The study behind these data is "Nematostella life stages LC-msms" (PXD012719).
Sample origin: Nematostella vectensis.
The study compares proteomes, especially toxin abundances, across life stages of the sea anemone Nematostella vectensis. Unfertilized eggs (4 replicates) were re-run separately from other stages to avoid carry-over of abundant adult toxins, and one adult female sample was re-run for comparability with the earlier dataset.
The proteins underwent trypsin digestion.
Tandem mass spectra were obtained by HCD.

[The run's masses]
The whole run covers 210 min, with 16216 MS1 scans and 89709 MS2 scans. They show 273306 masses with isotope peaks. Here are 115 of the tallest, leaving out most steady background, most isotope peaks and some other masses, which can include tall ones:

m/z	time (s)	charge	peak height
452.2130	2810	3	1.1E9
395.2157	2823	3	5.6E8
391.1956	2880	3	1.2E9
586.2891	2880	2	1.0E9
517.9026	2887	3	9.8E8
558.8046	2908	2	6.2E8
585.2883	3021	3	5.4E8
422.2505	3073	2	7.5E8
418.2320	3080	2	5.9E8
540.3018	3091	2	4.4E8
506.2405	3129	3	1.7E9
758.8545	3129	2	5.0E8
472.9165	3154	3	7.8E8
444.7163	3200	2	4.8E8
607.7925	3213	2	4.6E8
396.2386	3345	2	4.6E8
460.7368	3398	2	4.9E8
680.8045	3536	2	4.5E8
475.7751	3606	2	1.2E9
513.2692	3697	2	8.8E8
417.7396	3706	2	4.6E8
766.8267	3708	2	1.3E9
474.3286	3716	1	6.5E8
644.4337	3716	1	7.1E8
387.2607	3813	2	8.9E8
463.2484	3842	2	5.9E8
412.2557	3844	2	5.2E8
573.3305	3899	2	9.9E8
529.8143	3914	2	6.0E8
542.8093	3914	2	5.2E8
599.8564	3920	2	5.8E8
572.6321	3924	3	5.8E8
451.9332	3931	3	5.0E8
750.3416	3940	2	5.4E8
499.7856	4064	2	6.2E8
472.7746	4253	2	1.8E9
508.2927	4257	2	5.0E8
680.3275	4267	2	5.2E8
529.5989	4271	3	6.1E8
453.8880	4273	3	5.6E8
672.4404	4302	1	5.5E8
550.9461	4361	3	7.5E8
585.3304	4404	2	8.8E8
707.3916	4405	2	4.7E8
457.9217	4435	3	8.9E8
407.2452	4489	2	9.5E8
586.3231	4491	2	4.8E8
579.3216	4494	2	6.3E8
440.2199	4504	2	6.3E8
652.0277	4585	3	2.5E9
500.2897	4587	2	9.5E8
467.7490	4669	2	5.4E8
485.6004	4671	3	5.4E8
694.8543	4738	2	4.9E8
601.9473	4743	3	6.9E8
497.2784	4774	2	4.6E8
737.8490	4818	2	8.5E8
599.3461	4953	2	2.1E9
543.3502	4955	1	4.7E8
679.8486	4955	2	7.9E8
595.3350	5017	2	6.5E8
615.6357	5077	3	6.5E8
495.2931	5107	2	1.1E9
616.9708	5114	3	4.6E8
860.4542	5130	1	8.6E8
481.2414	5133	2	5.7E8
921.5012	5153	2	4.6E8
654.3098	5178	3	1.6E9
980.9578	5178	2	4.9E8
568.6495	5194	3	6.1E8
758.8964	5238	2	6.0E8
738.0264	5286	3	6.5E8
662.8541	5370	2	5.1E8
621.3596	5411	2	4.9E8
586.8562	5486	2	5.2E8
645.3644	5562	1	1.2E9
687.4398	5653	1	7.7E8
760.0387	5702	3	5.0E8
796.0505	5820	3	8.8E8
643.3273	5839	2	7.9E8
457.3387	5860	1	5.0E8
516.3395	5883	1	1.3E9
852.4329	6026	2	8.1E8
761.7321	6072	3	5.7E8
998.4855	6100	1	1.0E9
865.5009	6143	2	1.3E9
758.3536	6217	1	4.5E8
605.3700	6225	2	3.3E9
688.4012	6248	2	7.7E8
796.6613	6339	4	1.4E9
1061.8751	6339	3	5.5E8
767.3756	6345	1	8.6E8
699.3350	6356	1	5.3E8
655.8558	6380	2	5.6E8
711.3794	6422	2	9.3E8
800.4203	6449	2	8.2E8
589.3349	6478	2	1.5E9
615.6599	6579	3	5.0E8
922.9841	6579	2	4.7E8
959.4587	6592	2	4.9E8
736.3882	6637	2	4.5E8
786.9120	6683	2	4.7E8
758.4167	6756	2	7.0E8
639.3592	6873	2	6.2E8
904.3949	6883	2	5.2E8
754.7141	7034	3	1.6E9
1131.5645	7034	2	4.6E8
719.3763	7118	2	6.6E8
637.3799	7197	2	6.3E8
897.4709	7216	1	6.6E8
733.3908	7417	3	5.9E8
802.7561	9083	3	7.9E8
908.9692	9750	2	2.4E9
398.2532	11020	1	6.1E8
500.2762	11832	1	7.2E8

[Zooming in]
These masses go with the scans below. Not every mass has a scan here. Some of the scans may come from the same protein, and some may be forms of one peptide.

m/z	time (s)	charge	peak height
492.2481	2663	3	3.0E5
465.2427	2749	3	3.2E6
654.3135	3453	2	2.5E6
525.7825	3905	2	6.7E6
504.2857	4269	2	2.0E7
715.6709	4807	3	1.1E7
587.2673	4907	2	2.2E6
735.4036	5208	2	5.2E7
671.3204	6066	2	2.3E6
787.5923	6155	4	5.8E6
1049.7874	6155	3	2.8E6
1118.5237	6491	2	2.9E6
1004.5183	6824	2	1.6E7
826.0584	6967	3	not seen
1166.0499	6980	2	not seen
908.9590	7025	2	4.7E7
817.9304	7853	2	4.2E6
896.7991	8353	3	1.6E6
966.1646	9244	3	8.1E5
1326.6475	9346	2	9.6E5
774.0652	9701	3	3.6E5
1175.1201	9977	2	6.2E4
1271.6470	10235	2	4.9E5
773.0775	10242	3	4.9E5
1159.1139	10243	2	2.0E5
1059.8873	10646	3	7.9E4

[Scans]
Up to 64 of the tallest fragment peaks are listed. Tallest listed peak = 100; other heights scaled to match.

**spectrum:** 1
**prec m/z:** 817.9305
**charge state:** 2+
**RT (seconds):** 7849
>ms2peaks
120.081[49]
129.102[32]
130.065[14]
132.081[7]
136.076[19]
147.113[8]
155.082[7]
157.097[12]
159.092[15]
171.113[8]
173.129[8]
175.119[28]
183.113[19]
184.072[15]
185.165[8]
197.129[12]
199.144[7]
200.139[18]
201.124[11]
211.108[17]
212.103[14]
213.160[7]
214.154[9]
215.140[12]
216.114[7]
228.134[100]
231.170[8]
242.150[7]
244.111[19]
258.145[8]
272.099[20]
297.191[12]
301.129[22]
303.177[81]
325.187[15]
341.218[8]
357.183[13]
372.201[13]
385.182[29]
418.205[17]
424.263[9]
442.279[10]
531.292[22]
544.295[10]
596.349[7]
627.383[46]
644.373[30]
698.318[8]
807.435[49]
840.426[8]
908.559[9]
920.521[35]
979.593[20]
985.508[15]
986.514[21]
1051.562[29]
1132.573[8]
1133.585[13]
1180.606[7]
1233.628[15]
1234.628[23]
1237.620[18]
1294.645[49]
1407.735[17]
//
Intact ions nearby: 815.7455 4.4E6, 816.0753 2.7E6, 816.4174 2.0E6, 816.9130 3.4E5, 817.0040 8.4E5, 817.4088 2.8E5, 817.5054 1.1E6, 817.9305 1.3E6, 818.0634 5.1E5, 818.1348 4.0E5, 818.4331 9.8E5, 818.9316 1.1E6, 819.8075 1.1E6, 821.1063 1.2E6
Leading candidate: LNLGGEMLYILDQR (confident)
Labelled peaks: 175.12 -> y1, 303.18 -> y2, 418.21 -> y3, 531.29 -> y4, 644.37 -> y5, 807.44 -> y6, 920.52 -> y7, 1051.56 -> y8, 1180.61 -> y9, 1237.62 -> y10, 1294.65 -> y11, 1407.74 -> y12, 228.13 -> b2, 341.22 -> b3, 211.11 -> b2-17, 698.32 -> b7-17, 200.14 -> a2, 171.11 -> int. LG, 136.08 -> immonium Y

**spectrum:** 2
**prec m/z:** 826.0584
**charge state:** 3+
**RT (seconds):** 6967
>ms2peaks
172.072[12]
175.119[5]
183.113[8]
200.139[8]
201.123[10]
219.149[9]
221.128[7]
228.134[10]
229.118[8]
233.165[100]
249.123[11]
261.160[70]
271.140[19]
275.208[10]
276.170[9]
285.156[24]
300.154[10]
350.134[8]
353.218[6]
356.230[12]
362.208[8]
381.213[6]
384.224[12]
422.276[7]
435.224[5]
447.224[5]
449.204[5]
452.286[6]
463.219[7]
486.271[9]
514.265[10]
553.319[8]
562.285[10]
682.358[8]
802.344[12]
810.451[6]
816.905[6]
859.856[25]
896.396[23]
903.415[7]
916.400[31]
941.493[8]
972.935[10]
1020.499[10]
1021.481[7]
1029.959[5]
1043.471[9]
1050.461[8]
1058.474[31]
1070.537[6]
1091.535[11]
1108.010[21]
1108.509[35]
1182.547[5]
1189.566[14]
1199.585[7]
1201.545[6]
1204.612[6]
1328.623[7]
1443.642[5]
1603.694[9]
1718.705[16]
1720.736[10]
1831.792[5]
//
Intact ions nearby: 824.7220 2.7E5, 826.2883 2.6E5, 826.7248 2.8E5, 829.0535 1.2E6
Leading candidate: LFVGNLIDC(cam)DEEEMKEMFKK with an M+1 precursor (confident)
Labelled peaks: 275.21 -> y2, 422.28 -> y3, 553.32 -> y4, 682.36 -> y5, 810.45 -> y6, 941.49 -> y7, 1070.54 -> y8, 1199.59 -> y9, 1328.62 -> y10, 1443.64 -> y11, 1603.69 -> y12, 802.34 -> y12(2+), 1718.71 -> y13, 859.86 -> y13(2+), 1831.79 -> y14, 916.40 -> y14(2+), 972.94 -> y15(2+), 1029.96 -> y16(2+), 1058.47 -> y17(2+), 1108.01 -> y18(2+), 261.16 -> b2, 1182.55 -> y9-17, 514.27 -> b5-17, 233.17 -> a2, 172.07 -> int. GN, 200.14 -> int. NL-28, 201.12 -> int. ID-28, 228.13 -> int. NL, 229.12 -> int. ID, 271.14 -> int. VGN, 276.17 -> int. FK, 285.16 -> int. GNL, 384.22 -> int. VGNL, 1108.51 -> y18(2+) isotope

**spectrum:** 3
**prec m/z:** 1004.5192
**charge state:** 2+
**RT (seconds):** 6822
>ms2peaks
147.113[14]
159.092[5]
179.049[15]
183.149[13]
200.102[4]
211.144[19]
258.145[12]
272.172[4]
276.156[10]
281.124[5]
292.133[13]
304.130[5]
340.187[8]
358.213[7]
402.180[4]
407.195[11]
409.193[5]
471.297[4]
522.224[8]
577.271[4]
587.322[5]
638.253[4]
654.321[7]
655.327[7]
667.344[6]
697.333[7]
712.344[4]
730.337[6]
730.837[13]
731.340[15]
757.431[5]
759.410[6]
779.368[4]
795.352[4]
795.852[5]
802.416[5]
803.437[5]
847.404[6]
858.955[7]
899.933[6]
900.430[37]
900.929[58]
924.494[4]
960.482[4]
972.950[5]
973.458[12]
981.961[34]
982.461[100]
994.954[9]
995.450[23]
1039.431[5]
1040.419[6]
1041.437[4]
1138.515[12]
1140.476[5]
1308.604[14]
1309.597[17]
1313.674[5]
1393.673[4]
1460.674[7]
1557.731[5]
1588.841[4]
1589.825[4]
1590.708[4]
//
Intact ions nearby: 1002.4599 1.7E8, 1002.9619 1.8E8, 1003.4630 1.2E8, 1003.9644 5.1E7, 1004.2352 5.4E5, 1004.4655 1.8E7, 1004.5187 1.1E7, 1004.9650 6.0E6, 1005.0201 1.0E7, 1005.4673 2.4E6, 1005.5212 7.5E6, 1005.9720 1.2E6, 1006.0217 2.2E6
Leading candidate: unassigned

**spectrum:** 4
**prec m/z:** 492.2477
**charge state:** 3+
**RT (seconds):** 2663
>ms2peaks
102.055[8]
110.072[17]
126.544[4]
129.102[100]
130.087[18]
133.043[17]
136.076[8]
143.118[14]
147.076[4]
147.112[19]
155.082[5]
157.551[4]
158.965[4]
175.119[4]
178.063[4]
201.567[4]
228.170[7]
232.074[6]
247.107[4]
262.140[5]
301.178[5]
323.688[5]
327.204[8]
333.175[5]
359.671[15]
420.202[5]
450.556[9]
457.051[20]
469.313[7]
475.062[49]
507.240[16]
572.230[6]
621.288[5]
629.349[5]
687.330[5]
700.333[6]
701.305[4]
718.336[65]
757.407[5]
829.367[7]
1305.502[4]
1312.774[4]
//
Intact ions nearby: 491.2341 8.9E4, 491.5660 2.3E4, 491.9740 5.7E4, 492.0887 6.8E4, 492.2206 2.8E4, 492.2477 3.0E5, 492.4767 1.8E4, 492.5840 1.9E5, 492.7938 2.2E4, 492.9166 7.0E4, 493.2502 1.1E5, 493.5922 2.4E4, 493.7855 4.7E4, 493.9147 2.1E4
Leading candidate: VKAVAC(cam)QPNSSADK (confident)
Labelled peaks: 147.11 -> y1, 262.14 -> y2, 333.18 -> y3, 420.20 -> y4, 507.24 -> y5, 621.29 -> y6, 718.34 -> y7, 359.67 -> y7(2+), 228.17 -> b2, 469.31 -> b5, 629.35 -> b6, 757.41 -> b7, 129.10 -> y1-18, 130.09 -> y1-17, 700.33 -> y7-18, 701.31 -> y7-17, 829.37 -> y8-17, 572.23 -> int. PNSSAD, 133.04 -> immonium C(cam)

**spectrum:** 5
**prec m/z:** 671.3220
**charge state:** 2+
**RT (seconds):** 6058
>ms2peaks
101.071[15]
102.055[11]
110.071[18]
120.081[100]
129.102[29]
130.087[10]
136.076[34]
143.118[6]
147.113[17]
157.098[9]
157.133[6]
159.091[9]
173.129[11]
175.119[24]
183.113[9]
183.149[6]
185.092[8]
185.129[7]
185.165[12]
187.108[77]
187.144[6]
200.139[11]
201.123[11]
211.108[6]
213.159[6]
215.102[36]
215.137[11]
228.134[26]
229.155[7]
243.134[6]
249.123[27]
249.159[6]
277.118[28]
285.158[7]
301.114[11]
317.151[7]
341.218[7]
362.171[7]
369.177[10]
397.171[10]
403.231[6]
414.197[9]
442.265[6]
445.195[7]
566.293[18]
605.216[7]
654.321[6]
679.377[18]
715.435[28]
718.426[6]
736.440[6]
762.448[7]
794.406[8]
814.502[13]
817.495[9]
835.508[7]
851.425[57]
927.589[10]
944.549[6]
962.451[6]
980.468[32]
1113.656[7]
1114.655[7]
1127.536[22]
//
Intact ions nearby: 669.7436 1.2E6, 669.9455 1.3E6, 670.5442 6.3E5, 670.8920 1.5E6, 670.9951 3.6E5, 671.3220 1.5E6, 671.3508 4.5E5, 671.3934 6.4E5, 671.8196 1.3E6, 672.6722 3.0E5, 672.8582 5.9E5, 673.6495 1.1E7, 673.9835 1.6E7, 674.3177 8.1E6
Leading candidate: DVFEGDIYLDR (confident)
Labelled peaks: 175.12 -> y1, 403.23 -> y3, 566.29 -> y4, 679.38 -> y5, 794.41 -> y6, 851.43 -> y7, 980.47 -> y8, 1127.54 -> y9, 215.10 -> b2, 362.17 -> b3, 962.45 -> y8-18, 187.11 -> a2, 249.12 -> int. FE-28, 277.12 -> int. FE, 102.06 -> immonium E, 120.08 -> immonium F, 136.08 -> immonium Y

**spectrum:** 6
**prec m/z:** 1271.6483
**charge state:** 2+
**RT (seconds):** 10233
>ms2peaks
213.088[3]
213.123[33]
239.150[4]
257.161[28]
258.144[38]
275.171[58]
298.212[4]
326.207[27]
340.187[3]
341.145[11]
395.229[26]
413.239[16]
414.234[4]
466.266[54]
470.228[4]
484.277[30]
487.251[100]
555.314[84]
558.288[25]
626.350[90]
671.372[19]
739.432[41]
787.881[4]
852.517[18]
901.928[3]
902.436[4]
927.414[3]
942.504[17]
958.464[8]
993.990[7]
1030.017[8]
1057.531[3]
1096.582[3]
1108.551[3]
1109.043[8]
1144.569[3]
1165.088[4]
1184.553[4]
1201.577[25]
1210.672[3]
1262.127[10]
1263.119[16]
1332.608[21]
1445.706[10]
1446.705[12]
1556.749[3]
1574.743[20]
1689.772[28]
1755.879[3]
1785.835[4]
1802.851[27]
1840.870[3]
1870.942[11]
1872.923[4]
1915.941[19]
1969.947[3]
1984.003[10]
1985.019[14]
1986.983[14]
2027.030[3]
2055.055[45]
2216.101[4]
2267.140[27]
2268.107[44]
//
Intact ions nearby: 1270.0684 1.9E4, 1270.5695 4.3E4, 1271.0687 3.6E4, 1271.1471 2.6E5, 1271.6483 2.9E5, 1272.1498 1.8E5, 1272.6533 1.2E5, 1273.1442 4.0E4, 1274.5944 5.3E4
Leading candidate: (carb)-AVLSAAALLDELMGSDRDLAPDQK (tentative)
Labelled peaks: 275.17 -> y2, 487.25 -> y4, 558.29 -> y5, 671.37 -> y6, 942.50 -> y8, 1057.53 -> y9, 1144.57 -> y10, 1201.58 -> y11, 1332.61 -> y12, 1445.71 -> y13, 1574.74 -> y14, 787.88 -> y14(2+), 1689.77 -> y15, 1802.85 -> y16, 901.93 -> y16(2+), 1915.94 -> y17, 958.46 -> y17(2+), 1986.98 -> y18, 993.99 -> y18(2+), 2216.10 -> y21, 1108.55 -> y21(2+), 1165.09 -> y22(2+), 414.23 -> b4, 1210.67 -> b12, 1985.02 -> b19, 2268.11 -> b22, 257.16 -> y2-18, 258.14 -> y2-17, 470.23 -> y4-17, 1184.55 -> y11-17, 1556.75 -> y14-18, 1785.84 -> y16-17, 1969.95 -> y18-17, 1263.12 -> precursor-17(2+), 213.09 -> int. PD, 298.21 -> int. ALL, 341.15 -> int. PDQ, 413.24 -> int. ALLD, 902.44 -> y16(2+) isotope, 1446.71 -> y13 isotope

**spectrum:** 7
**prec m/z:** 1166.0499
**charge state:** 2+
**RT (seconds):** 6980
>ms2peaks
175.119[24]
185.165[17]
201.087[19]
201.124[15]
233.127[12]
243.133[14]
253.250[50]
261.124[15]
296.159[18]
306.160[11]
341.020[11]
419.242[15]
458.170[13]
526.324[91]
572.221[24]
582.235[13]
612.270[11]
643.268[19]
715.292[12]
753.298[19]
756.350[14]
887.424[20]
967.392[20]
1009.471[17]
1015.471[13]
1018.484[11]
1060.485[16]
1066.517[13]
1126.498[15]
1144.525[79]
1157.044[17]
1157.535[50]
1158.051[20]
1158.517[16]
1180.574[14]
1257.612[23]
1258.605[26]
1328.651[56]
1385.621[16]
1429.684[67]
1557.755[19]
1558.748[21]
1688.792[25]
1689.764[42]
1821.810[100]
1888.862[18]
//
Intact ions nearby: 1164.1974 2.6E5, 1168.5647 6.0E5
Leading candidate: EALEAEMQTAIQEHEAMLMR (fairly confident)
Labelled peaks: 175.12 -> y1, 306.16 -> y2, 419.24 -> y3, 887.42 -> y7, 1144.53 -> y9, 1257.61 -> y10, 1328.65 -> y11, 1429.68 -> y12, 1557.76 -> y13, 1688.79 -> y14, 1888.86 -> y16, 1009.47 -> y17(2+), 201.09 -> b2, 296.16 -> b3-18, 1157.04 -> precursor-18(2+), 1157.54 -> precursor-17(2+), 243.13 -> int. LE, 1258.61 -> y10 isotope, 1558.75 -> y13 isotope

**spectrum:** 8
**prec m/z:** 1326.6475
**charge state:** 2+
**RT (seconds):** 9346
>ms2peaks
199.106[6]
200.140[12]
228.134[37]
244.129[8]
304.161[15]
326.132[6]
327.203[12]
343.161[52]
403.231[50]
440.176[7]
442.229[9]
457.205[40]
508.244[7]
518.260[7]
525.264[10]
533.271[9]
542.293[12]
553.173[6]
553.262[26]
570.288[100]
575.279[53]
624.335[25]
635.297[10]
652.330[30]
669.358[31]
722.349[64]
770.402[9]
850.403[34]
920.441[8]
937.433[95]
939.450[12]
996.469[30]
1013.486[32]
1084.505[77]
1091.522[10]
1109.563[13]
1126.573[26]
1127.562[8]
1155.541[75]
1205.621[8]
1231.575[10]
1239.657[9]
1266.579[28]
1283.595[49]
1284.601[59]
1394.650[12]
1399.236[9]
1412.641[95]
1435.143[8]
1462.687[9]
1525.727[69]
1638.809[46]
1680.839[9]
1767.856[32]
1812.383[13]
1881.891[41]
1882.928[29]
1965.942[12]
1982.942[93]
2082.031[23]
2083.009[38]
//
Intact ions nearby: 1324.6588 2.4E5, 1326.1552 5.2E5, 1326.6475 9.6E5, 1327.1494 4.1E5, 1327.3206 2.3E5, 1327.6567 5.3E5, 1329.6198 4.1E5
Leading candidate: NLDNLVTNELLEQAFSQFGDVER with an M+1 precursor (confident)
Labelled peaks: 304.16 -> y2, 403.23 -> y3, 518.26 -> y4, 575.28 -> y5, 722.35 -> y6, 850.40 -> y7, 937.43 -> y8, 1084.51 -> y9, 1155.54 -> y10, 1283.60 -> y11, 1412.64 -> y12, 1525.73 -> y13, 1638.81 -> y14, 1767.86 -> y15, 1881.89 -> y16, 1982.94 -> y17, 228.13 -> b2, 343.16 -> b3, 457.21 -> b4, 570.29 -> b5, 669.36 -> b6, 770.40 -> b7, 1013.49 -> b9, 1126.57 -> b10, 1239.66 -> b11, 1266.58 -> y11-17, 326.13 -> b3-17, 440.18 -> b4-17, 553.26 -> b5-17, 652.33 -> b6-17, 996.47 -> b9-17, 200.14 -> a2, 542.29 -> a5, 327.20 -> int. NLV, 442.23 -> int. DNLV, 1284.60 -> y11 isotope

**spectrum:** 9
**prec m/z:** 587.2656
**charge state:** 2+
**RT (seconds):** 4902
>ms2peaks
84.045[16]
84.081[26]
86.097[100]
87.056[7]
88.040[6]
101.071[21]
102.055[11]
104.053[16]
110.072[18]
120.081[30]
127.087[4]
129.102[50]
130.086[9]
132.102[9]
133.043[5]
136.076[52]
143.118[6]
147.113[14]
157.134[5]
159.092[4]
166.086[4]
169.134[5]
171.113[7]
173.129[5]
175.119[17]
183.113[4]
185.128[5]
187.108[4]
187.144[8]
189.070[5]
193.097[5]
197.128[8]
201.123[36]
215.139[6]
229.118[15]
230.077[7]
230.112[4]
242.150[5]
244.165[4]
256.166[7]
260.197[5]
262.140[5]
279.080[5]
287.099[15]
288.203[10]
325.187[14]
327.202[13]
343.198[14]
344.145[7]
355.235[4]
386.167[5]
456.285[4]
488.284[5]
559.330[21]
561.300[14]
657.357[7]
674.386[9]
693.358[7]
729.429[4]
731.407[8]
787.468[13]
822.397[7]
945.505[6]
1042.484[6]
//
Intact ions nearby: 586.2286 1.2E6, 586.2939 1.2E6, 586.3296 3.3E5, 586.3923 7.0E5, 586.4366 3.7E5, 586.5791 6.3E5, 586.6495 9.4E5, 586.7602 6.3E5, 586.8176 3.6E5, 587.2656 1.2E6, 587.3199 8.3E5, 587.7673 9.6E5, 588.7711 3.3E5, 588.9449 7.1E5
Leading candidate: MGYEEEFLR (confident)
Labelled peaks: 175.12 -> y1, 288.20 -> y2, 693.36 -> y5, 822.40 -> y6, 1042.48 -> y8, 189.07 -> b2, 84.05 -> immonium E-18, 86.10 -> immonium L/I, 102.06 -> immonium E, 104.05 -> immonium M, 120.08 -> immonium F, 136.08 -> immonium Y

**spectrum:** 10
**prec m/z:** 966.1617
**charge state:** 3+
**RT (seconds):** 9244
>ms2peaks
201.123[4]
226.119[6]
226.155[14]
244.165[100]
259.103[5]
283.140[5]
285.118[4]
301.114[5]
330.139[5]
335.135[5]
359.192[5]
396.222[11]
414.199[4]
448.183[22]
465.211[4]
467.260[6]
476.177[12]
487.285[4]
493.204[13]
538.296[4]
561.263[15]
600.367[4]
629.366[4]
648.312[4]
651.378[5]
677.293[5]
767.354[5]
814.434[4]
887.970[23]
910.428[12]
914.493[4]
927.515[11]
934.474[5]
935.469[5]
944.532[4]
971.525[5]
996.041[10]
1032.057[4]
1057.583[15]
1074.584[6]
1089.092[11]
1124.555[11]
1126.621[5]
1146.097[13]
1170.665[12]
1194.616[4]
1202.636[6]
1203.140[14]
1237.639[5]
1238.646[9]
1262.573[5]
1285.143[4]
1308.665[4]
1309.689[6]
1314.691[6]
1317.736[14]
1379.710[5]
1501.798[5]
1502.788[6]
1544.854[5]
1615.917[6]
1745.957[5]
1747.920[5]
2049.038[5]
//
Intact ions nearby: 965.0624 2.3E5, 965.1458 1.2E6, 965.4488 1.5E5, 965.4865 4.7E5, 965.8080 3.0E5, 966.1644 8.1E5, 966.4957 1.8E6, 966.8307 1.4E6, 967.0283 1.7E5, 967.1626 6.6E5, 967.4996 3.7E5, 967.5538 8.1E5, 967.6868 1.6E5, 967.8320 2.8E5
Leading candidate: ASGNYLDNAFVEANLFLSELQIKDPK (confident)
Labelled peaks: 244.17 -> y2, 359.19 -> y3, 487.29 -> y4, 600.37 -> y5, 1057.58 -> y9, 1170.67 -> y10, 1317.74 -> y11, 1544.85 -> y13, 1615.92 -> y14, 996.04 -> y17(2+), 1146.10 -> y20(2+), 1202.64 -> y21(2+), 330.14 -> b4, 493.20 -> b5, 226.16 -> y2-18, 476.18 -> b5-17, 465.21 -> a5, 259.10 -> int. SGN, 301.11 -> int. DNA, 335.14 -> int. GNY, 414.20 -> int. LDNA, 448.18 -> int. DNAF, 1203.14 -> y21(2+) isotope

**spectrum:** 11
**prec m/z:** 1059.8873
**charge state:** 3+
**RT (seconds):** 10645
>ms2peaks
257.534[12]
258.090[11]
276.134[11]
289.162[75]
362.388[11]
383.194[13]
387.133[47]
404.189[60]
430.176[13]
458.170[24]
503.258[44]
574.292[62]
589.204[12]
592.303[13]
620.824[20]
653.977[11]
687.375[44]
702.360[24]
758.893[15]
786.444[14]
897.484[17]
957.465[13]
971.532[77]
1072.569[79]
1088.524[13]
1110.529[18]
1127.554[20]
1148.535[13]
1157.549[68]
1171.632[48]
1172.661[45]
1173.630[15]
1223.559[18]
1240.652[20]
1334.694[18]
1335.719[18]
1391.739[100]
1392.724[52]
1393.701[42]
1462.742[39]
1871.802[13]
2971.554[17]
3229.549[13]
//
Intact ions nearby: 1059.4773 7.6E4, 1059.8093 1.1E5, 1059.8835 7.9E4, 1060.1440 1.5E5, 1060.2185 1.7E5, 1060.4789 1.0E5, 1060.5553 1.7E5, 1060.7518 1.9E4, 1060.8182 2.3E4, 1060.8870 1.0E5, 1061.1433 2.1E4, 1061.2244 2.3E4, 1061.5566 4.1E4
Leading candidate: QGELADITEAVLYLAQAGYVTGQVLAVDGGR (confident)
Labelled peaks: 289.16 -> y3, 404.19 -> y4, 503.26 -> y5, 574.29 -> y6, 687.38 -> y7, 786.44 -> y8, 971.53 -> y10, 1072.57 -> y11, 1171.63 -> y12, 1334.69 -> y13, 1391.74 -> y14, 1462.74 -> y15, 957.47 -> b9, 1127.55 -> b11, 1240.65 -> b12, 897.48 -> y9-17, 1110.53 -> b11-17

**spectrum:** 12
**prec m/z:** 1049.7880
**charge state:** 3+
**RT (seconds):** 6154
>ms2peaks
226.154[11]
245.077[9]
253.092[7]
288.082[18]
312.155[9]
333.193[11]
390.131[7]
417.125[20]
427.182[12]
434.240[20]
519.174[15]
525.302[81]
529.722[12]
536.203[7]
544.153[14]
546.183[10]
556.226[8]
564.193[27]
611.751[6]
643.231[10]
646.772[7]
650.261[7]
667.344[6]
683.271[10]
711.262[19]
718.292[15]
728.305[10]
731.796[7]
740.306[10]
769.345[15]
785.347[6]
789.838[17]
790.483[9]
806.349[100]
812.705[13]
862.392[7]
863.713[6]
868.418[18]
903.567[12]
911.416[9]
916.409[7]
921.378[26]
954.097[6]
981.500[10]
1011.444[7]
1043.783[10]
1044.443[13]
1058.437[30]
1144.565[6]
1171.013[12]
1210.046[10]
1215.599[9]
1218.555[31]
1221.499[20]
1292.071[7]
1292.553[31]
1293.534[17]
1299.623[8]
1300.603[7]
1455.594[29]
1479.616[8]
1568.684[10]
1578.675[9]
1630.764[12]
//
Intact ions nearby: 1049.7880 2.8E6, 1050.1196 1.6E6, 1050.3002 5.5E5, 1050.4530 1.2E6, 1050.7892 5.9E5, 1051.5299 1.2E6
Leading candidate: DGDEFFPKDEQGNVLYAYHDPC(cam)DTWK with an M+1 precursor (confident)
Labelled peaks: 333.19 -> y2, 434.24 -> y3, 806.35 -> y6, 921.38 -> y7, 1058.44 -> y8, 529.72 -> y8(2+), 1221.50 -> y9, 646.77 -> y10(2+), 1455.59 -> y11, 728.31 -> y11(2+), 1568.68 -> y12, 1218.56 -> y20(2+), 288.08 -> b3, 417.13 -> b4, 564.19 -> b5, 711.26 -> b6, 1479.62 -> b13, 740.31 -> b13(2+), 1578.68 -> b14, 789.84 -> b14(2+), 1171.01 -> b20(2+), 1210.05 -> y20-17(2+), 546.18 -> b5-18, 731.80 -> b13-17(2+), 536.20 -> a5, 683.27 -> a6, 1043.78 -> precursor-17(3+), 226.15 -> int. PK, 245.08 -> int. DE, 253.09 -> int. HD

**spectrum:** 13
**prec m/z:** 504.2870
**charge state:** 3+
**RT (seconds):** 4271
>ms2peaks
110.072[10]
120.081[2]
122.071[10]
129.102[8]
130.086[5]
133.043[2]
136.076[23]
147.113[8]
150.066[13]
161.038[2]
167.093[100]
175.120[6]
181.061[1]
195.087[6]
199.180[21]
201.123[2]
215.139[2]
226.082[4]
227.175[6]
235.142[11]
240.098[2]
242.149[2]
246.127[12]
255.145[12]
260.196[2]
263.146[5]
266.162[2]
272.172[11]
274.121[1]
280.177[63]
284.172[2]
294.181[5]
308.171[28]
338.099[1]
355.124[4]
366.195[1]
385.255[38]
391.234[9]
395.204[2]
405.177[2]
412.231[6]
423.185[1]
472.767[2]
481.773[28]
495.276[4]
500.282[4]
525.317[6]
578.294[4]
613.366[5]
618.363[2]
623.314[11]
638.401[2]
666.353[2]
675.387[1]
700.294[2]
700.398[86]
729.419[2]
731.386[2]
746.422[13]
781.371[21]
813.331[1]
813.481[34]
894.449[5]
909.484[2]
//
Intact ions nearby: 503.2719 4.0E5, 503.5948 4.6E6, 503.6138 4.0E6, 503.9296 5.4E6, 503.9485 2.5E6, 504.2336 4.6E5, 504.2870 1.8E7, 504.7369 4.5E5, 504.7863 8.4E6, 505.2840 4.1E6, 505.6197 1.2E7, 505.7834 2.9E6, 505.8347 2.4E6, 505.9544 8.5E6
Leading candidate: not identified

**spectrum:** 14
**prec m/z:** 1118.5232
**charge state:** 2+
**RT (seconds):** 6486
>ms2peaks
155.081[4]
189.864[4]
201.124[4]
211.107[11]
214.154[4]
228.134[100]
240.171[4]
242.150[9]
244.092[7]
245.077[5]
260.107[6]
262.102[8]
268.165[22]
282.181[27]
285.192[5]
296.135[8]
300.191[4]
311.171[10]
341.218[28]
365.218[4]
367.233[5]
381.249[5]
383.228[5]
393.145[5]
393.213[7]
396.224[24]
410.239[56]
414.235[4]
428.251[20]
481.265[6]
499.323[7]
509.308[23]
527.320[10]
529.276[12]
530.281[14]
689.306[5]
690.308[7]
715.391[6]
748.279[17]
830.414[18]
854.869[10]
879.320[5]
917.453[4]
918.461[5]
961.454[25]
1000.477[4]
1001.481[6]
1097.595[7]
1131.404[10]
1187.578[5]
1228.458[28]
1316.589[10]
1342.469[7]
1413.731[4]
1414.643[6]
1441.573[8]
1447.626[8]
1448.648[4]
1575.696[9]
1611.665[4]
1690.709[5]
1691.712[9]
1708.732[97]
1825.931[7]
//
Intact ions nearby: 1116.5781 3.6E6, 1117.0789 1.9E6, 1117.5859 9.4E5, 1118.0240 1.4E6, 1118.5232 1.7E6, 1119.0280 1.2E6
Leading candidate: VQLSVPGIVNPHDMPEEMQD with an M+1 precursor (confident)
Labelled peaks: 262.10 -> y2, 393.15 -> y3, 748.28 -> y6, 879.32 -> y7, 1131.40 -> y9, 1228.46 -> y10, 1441.57 -> y12, 1611.67 -> y14, 1708.73 -> y15, 854.87 -> y15(2+), 228.13 -> b2, 341.22 -> b3, 428.25 -> b4, 527.32 -> b5, 244.09 -> y2-18, 245.08 -> y2-17, 1690.71 -> y15-18, 1691.71 -> y15-17, 211.11 -> b2-17, 410.24 -> b4-18, 509.31 -> b5-18, 499.32 -> a5, 155.08 -> int. PG, 201.12 -> int. LS, 214.15 -> int. QL-28, 242.15 -> int. QL, 260.11 -> int. MQ, 268.17 -> int. PGI, 282.18 -> int. LSV-18, 300.19 -> int. LSV, 311.17 -> int. VNP, 367.23 -> int. VPGI

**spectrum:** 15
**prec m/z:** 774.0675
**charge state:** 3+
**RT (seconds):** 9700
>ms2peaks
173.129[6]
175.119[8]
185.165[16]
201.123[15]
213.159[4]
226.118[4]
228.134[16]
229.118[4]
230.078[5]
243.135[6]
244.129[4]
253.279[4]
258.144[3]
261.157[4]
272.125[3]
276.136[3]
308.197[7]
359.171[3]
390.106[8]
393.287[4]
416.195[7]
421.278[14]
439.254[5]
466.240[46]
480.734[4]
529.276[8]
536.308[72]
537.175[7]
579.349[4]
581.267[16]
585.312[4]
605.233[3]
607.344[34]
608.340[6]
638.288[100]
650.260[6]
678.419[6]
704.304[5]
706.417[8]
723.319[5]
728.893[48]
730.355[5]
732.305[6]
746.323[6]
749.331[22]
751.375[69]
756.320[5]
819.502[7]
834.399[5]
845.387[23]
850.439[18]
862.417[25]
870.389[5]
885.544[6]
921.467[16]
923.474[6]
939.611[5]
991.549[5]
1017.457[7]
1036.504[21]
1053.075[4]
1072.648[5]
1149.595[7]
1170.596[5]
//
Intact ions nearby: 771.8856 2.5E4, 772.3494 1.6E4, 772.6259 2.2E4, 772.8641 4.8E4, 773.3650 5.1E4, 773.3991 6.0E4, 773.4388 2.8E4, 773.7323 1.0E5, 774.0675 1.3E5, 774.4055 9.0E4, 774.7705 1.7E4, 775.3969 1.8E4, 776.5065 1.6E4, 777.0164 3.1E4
Leading candidate: LVC(cam)DNFIPPLLDAVLGDYQR with an M+2 precursor (confident)
Labelled peaks: 175.12 -> y1, 466.24 -> y3, 581.27 -> y4, 638.29 -> y5, 751.38 -> y6, 850.44 -> y7, 1036.50 -> y9, 1149.60 -> y10, 728.89 -> y13(2+), 213.16 -> b2, 749.33 -> b6, 862.42 -> b7, 732.31 -> b6-17, 845.39 -> b7-17, 185.17 -> a2, 201.12 -> int. LD-28, 229.12 -> int. LD, 230.08 -> int. DN, 261.16 -> int. FI, 308.20 -> int. IPP, 390.11 -> int. C(cam)DN, 421.28 -> int. IPPL, 439.25 -> int. PLLD, 536.31 -> int. PPLLD, 537.18 -> int. C(cam)DNF, 607.34 -> int. PPLLDA

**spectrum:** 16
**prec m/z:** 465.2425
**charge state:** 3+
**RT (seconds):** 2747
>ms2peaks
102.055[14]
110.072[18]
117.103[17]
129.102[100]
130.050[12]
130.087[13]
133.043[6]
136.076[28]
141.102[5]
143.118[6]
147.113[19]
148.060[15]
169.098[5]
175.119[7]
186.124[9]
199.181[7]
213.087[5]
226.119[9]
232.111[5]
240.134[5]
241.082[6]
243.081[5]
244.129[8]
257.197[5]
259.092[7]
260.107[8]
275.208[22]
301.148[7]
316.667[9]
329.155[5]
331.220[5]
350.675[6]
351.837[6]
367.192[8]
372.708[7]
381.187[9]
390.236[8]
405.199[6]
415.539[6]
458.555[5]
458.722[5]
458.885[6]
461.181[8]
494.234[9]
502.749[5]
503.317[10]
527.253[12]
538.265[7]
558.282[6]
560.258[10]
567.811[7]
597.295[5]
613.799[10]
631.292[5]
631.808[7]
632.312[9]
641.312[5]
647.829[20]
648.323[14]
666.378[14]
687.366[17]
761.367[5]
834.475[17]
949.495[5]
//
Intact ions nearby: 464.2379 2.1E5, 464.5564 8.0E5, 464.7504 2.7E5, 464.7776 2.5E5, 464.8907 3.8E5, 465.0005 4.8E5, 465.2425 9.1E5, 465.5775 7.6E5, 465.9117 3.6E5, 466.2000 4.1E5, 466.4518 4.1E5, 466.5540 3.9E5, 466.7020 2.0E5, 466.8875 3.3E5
Leading candidate: VC(cam)GKDPAYLDKK (confident)
Labelled peaks: 147.11 -> y1, 275.21 -> y2, 390.24 -> y3, 503.32 -> y4, 666.38 -> y5, 834.48 -> y7, 949.50 -> y8, 567.81 -> y10(2+), 647.83 -> y11(2+), 260.11 -> b2, 329.16 -> b6(2+), 502.75 -> b9(2+), 129.10 -> y1-18, 130.09 -> y1-17, 257.20 -> y2-18, 494.23 -> b9-17(2+), 232.11 -> a2, 301.15 -> int. GKD, 461.18 -> int. C(cam)GKD, 133.04 -> immonium C(cam), 136.08 -> immonium Y

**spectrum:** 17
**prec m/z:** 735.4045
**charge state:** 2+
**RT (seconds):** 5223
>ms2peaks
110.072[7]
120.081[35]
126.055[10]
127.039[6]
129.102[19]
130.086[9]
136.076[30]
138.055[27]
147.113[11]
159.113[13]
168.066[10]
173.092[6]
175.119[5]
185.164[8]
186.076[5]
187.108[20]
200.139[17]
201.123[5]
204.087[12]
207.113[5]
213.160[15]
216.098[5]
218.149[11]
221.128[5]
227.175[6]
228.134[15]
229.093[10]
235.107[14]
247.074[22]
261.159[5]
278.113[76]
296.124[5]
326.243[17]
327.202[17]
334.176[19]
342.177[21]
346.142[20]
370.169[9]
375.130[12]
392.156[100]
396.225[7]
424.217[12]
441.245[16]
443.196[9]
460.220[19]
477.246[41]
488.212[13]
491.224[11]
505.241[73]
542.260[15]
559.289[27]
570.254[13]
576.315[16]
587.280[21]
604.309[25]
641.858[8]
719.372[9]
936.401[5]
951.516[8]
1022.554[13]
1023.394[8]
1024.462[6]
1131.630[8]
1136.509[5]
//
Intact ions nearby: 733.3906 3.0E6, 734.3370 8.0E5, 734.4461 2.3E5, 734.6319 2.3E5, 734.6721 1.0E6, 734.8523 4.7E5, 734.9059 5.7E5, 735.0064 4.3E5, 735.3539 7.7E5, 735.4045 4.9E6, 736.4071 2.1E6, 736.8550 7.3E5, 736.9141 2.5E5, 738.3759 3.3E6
Leading candidate: SVFLAAIKEYEAK with an M+1 precursor (leaning)
Labelled peaks: 147.11 -> y1, 218.15 -> y2, 951.52 -> y8, 1022.55 -> y9, 641.86 -> y11(2+), 187.11 -> b2, 334.18 -> b3, 129.10 -> y1-18, 130.09 -> y1-17, 200.14 -> y2-18, 201.12 -> y2-17, 159.11 -> a2, 120.08 -> immonium F, 136.08 -> immonium Y

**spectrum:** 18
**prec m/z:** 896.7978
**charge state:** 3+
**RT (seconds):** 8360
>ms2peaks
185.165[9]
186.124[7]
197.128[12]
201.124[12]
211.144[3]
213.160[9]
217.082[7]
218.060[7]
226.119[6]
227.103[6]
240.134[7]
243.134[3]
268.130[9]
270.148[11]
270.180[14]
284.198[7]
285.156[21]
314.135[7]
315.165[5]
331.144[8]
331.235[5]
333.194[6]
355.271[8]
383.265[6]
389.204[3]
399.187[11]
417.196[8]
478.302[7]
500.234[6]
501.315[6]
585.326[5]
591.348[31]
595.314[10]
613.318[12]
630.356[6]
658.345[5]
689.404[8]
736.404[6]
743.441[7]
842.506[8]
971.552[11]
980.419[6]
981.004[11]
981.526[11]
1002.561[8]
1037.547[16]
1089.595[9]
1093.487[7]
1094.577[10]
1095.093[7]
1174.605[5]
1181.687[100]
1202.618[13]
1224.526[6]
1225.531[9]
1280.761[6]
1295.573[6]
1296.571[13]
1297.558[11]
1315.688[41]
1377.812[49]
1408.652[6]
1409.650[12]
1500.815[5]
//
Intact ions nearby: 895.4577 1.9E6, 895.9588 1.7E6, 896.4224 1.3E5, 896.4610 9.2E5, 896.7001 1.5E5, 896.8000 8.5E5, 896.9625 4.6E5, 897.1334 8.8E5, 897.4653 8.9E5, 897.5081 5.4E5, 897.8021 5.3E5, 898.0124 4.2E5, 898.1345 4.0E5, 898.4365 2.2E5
Leading candidate: NGLGC(cam)IISMLEGKPESPENLAFALK (fairly confident)
Labelled peaks: 331.24 -> y3, 478.30 -> y4, 1002.56 -> y9, 1089.60 -> y10, 1315.69 -> y12, 658.35 -> y12(2+), 1500.82 -> y14, 981.00 -> y18(2+), 1037.55 -> y19(2+), 1202.62 -> y22(2+), 285.16 -> b3, 268.13 -> b3-17, 314.14 -> int. PES, 315.17 -> int. EGK, 331.14 -> int. LGC(cam)

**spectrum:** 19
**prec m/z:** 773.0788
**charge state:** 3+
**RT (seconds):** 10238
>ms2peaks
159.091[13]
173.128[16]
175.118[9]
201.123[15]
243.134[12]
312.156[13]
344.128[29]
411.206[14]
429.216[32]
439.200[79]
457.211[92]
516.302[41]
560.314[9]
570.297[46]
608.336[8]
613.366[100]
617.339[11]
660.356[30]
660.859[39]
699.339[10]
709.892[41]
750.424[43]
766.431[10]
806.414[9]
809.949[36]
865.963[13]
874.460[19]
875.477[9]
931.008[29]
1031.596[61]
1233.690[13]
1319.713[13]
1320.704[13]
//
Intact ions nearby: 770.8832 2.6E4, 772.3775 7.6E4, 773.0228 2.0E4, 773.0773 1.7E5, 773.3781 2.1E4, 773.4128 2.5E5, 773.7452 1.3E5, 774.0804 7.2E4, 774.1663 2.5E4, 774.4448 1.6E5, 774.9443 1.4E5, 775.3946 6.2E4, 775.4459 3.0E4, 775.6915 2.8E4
Leading candidate: C(pyrocam)LSILESIVSNSPALHPLVER (leaning)
Labelled peaks: 175.12 -> y1, 613.37 -> y5, 750.42 -> y6, 1031.60 -> y9, 516.30 -> y9(2+), 1319.71 -> y12, 660.36 -> y12(2+), 709.89 -> y13(2+), 766.43 -> y14(2+), 809.95 -> y15(2+), 874.46 -> y16(2+), 931.01 -> y17(2+), 344.13 -> b3, 457.21 -> b4, 570.30 -> b5, 699.34 -> b6, 608.34 -> y11-17(2+), 865.96 -> y16-17(2+), 439.20 -> b4-18, 429.22 -> a4, 173.13 -> int. LS-28, 201.12 -> int. LS, 243.13 -> int. LE, 660.86 -> y12(2+) isotope

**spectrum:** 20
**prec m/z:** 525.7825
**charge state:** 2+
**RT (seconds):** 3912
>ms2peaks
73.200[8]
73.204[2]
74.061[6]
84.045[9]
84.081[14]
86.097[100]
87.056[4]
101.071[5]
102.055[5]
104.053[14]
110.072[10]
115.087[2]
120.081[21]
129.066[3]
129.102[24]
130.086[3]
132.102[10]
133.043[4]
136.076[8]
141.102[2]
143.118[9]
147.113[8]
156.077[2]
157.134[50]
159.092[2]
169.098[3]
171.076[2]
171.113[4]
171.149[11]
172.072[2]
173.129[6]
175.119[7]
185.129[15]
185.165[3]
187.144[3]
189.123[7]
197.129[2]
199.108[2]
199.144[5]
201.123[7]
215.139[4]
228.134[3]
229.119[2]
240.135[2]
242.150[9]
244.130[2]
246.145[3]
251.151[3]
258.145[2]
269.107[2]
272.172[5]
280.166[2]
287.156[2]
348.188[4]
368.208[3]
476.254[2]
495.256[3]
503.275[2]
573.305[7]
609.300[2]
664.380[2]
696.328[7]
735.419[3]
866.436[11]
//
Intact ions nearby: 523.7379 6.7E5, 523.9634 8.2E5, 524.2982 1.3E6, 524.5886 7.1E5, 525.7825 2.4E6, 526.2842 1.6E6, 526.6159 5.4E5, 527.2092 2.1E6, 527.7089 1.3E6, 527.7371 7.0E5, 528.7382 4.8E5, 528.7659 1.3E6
Leading candidate: AIGLSNFNSK (confident)
Labelled peaks: 147.11 -> y1, 348.19 -> y3, 495.26 -> y4, 609.30 -> y5, 696.33 -> y6, 866.44 -> y8, 185.13 -> b2, 242.15 -> b3, 129.10 -> y1-18, 130.09 -> y1-17, 157.13 -> a2, 143.12 -> int. IG-28, 171.11 -> int. IG, 173.13 -> int. LS-28, 201.12 -> int. LS, 240.14 -> int. GLS-18, 258.15 -> int. GLS, 84.08 -> immonium K-17, 86.10 -> immonium L/I, 87.06 -> immonium N, 120.08 -> immonium F

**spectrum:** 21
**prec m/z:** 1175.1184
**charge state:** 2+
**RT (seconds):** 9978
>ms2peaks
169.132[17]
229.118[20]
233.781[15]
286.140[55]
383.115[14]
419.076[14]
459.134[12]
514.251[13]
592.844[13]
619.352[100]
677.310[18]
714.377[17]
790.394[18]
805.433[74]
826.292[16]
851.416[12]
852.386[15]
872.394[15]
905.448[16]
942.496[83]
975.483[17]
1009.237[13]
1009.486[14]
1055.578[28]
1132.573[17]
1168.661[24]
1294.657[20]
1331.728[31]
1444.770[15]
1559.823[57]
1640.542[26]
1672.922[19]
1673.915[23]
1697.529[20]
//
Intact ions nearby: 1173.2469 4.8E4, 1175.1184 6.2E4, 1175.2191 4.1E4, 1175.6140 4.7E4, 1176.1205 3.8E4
Leading candidate: DLGLDYLDLYLIHWPLSFR (confident)
Labelled peaks: 619.35 -> y5, 805.43 -> y6, 942.50 -> y7, 1055.58 -> y8, 1168.66 -> y9, 1331.73 -> y10, 1559.82 -> y12, 1672.92 -> y13, 229.12 -> b2, 286.14 -> b3, 514.25 -> b5, 677.31 -> b6, 790.39 -> b7, 1294.66 -> b11, 1673.92 -> y13 isotope

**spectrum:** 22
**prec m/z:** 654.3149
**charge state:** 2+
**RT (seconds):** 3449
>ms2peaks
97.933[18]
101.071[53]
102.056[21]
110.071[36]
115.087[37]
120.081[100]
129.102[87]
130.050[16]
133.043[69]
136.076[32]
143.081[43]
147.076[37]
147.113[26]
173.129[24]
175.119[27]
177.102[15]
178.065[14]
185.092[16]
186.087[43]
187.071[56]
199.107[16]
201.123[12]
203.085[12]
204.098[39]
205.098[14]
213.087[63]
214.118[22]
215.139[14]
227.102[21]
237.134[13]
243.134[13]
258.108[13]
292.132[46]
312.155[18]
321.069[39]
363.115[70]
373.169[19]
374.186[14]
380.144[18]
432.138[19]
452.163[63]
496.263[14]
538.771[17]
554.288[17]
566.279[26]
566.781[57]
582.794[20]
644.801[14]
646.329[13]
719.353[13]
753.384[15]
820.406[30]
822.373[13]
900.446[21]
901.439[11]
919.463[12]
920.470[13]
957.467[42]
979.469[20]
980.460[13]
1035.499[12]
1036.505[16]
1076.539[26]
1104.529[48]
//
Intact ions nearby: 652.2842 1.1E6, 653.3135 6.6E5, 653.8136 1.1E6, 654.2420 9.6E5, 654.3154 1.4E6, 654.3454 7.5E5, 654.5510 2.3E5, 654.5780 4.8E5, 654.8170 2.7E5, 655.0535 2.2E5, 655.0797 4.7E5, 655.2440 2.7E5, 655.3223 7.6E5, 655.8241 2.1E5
Leading candidate: AAETLREEGFQG (confident)
Labelled peaks: 204.10 -> y2, 822.37 -> y7, 1036.51 -> y9, 143.08 -> b2, 373.17 -> b4, 900.45 -> b8, 957.47 -> b9, 1104.53 -> b10, 186.09 -> y2-18, 187.07 -> y2-17, 753.38 -> b7-18, 115.09 -> a2, 1076.54 -> a10, 101.07 -> immonium Q, 102.06 -> immonium E, 120.08 -> immonium F

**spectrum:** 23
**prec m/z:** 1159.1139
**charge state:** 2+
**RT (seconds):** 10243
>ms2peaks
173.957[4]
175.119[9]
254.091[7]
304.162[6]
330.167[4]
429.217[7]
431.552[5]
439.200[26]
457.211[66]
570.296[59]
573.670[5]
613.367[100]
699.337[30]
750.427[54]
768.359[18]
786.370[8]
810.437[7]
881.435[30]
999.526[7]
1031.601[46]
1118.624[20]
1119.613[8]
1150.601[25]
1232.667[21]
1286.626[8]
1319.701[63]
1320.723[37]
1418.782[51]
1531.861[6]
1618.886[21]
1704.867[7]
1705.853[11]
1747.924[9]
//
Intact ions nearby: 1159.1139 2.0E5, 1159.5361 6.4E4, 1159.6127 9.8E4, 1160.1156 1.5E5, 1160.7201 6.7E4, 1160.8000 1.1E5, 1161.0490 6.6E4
Leading candidate: C(pyrocam)LSILESIVSNSPALHPLVER (leaning)
Labelled peaks: 175.12 -> y1, 304.16 -> y2, 613.37 -> y5, 750.43 -> y6, 1031.60 -> y9, 1118.62 -> y10, 1232.67 -> y11, 1319.70 -> y12, 1418.78 -> y13, 1531.86 -> y14, 1618.89 -> y15, 1747.92 -> y16, 457.21 -> b4, 570.30 -> b5, 699.34 -> b6, 786.37 -> b7, 1286.63 -> b12, 1704.87 -> b16, 439.20 -> b4-18, 768.36 -> b7-18, 881.44 -> b8-18, 429.22 -> a4, 1150.60 -> precursor-17(2+), 330.17 -> int. LES

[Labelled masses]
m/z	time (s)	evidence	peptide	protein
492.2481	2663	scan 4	VKAVAC(cam)QPNSSADK	Rieske domain-containing protein (A7RMA2)
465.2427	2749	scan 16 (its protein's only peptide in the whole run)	VC(cam)GKDPAYLDKK	Choline transporter-like protein (A7RWE1) (rests on one peptide)
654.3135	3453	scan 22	AAETLREEGFQG	Rieske domain-containing protein (A7RMA2)
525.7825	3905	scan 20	AIGLSNFNSK	NADP-dependent oxidoreductase domain-containing protein (A7RTW5)
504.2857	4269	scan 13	unknown	-
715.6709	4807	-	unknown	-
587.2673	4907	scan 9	MGYEEEFLR	Luc7-like protein 3 (A7SYE8)
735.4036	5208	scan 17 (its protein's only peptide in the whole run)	SVFLAAIKEYEAK with an M+1 precursor (uncertain)	Metalloendopeptidase (A7T0S0), if the peptide is right (rests on one peptide)
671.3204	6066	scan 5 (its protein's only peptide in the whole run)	DVFEGDIYLDR	Metalloendopeptidase (A7T0S0) (rests on one peptide)
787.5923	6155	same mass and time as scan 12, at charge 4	DGDEFFPKDEQGNVLYAYHDPC(cam)DTWK with an M+1 precursor	NADP-dependent oxidoreductase domain-containing protein (A7RTW5)
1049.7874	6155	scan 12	DGDEFFPKDEQGNVLYAYHDPC(cam)DTWK with an M+1 precursor	NADP-dependent oxidoreductase domain-containing protein (A7RTW5)
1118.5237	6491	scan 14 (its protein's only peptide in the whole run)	VQLSVPGIVNPHDMPEEMQD with an M+1 precursor	Exportin-1 (A7RWU3) (rests on one peptide)
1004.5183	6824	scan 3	unknown	-
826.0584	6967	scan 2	LFVGNLIDC(cam)DEEEMKEMFKK with an M+1 precursor	RRM domain-containing protein (A7SBS2)
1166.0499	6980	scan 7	EALEAEMQTAIQEHEAMLMR	RRM domain-containing protein (A7SBS2)
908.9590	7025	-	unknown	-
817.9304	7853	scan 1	LNLGGEMLYILDQR	Protein OSCP1 (A7SRX4)
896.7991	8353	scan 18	NGLGC(cam)IISMLEGKPESPENLAFALK	ELMO domain-containing protein (A7SLG8)
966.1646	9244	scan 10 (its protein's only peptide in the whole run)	ASGNYLDNAFVEANLFLSELQIKDPK	N-terminal kinase-like protein (A7SRT0) (rests on one peptide)
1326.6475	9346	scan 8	NLDNLVTNELLEQAFSQFGDVER with an M+1 precursor	RRM domain-containing protein (A7SBS2)
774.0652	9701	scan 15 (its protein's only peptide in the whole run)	LVC(cam)DNFIPPLLDAVLGDYQR with an M+2 precursor	Exportin-1 (A7RWU3) (rests on one peptide)
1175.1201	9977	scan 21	DLGLDYLDLYLIHWPLSFR	NADP-dependent oxidoreductase domain-containing protein (A7RTW5)
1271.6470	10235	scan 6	(carb)-AVLSAAALLDELMGSDRDLAPDQK (only a guess)	Luc7-like protein 3 (A7SYE8), if the peptide is right
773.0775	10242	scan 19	C(pyrocam)LSILESIVSNSPALHPLVER (uncertain)	ELMO domain-containing protein (A7SLG8), if the peptide is right
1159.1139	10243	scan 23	C(pyrocam)LSILESIVSNSPALHPLVER (uncertain)	ELMO domain-containing protein (A7SLG8), if the peptide is right
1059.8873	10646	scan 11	QGELADITEAVLYLAQAGYVTGQVLAVDGGR	Pteridine reductase (A7RWI1)

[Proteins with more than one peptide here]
- Scans 2, 7 and 8: 3 peptides of RRM domain-containing protein (NEMVEDRAFT_v1g112507, A7SBS2). These scans cover residues 12-31, 89-111 and 229-248 of its 378 residues.
- Scans 4 and 22: 2 peptides of Rieske domain-containing protein (NEMVEDRAFT_v1g86396, A7RMA2). These scans cover residues 116-129 and 144-155 of its 509 residues.
- Scans 12, 20 and 21: 3 peptides of NADP-dependent oxidoreductase domain-containing protein (NEMVEDRAFT_v1g181888, A7RTW5). These scans cover residues 97-141 and 154-163 of its 322 residues.
- Scans 14 and 15: 2 peptides of Exportin-1 (NEMVEDRAFT_v1g182854, A7RWU3). These scans cover residues 774-793 and 1057-1076 of its 1076 residues.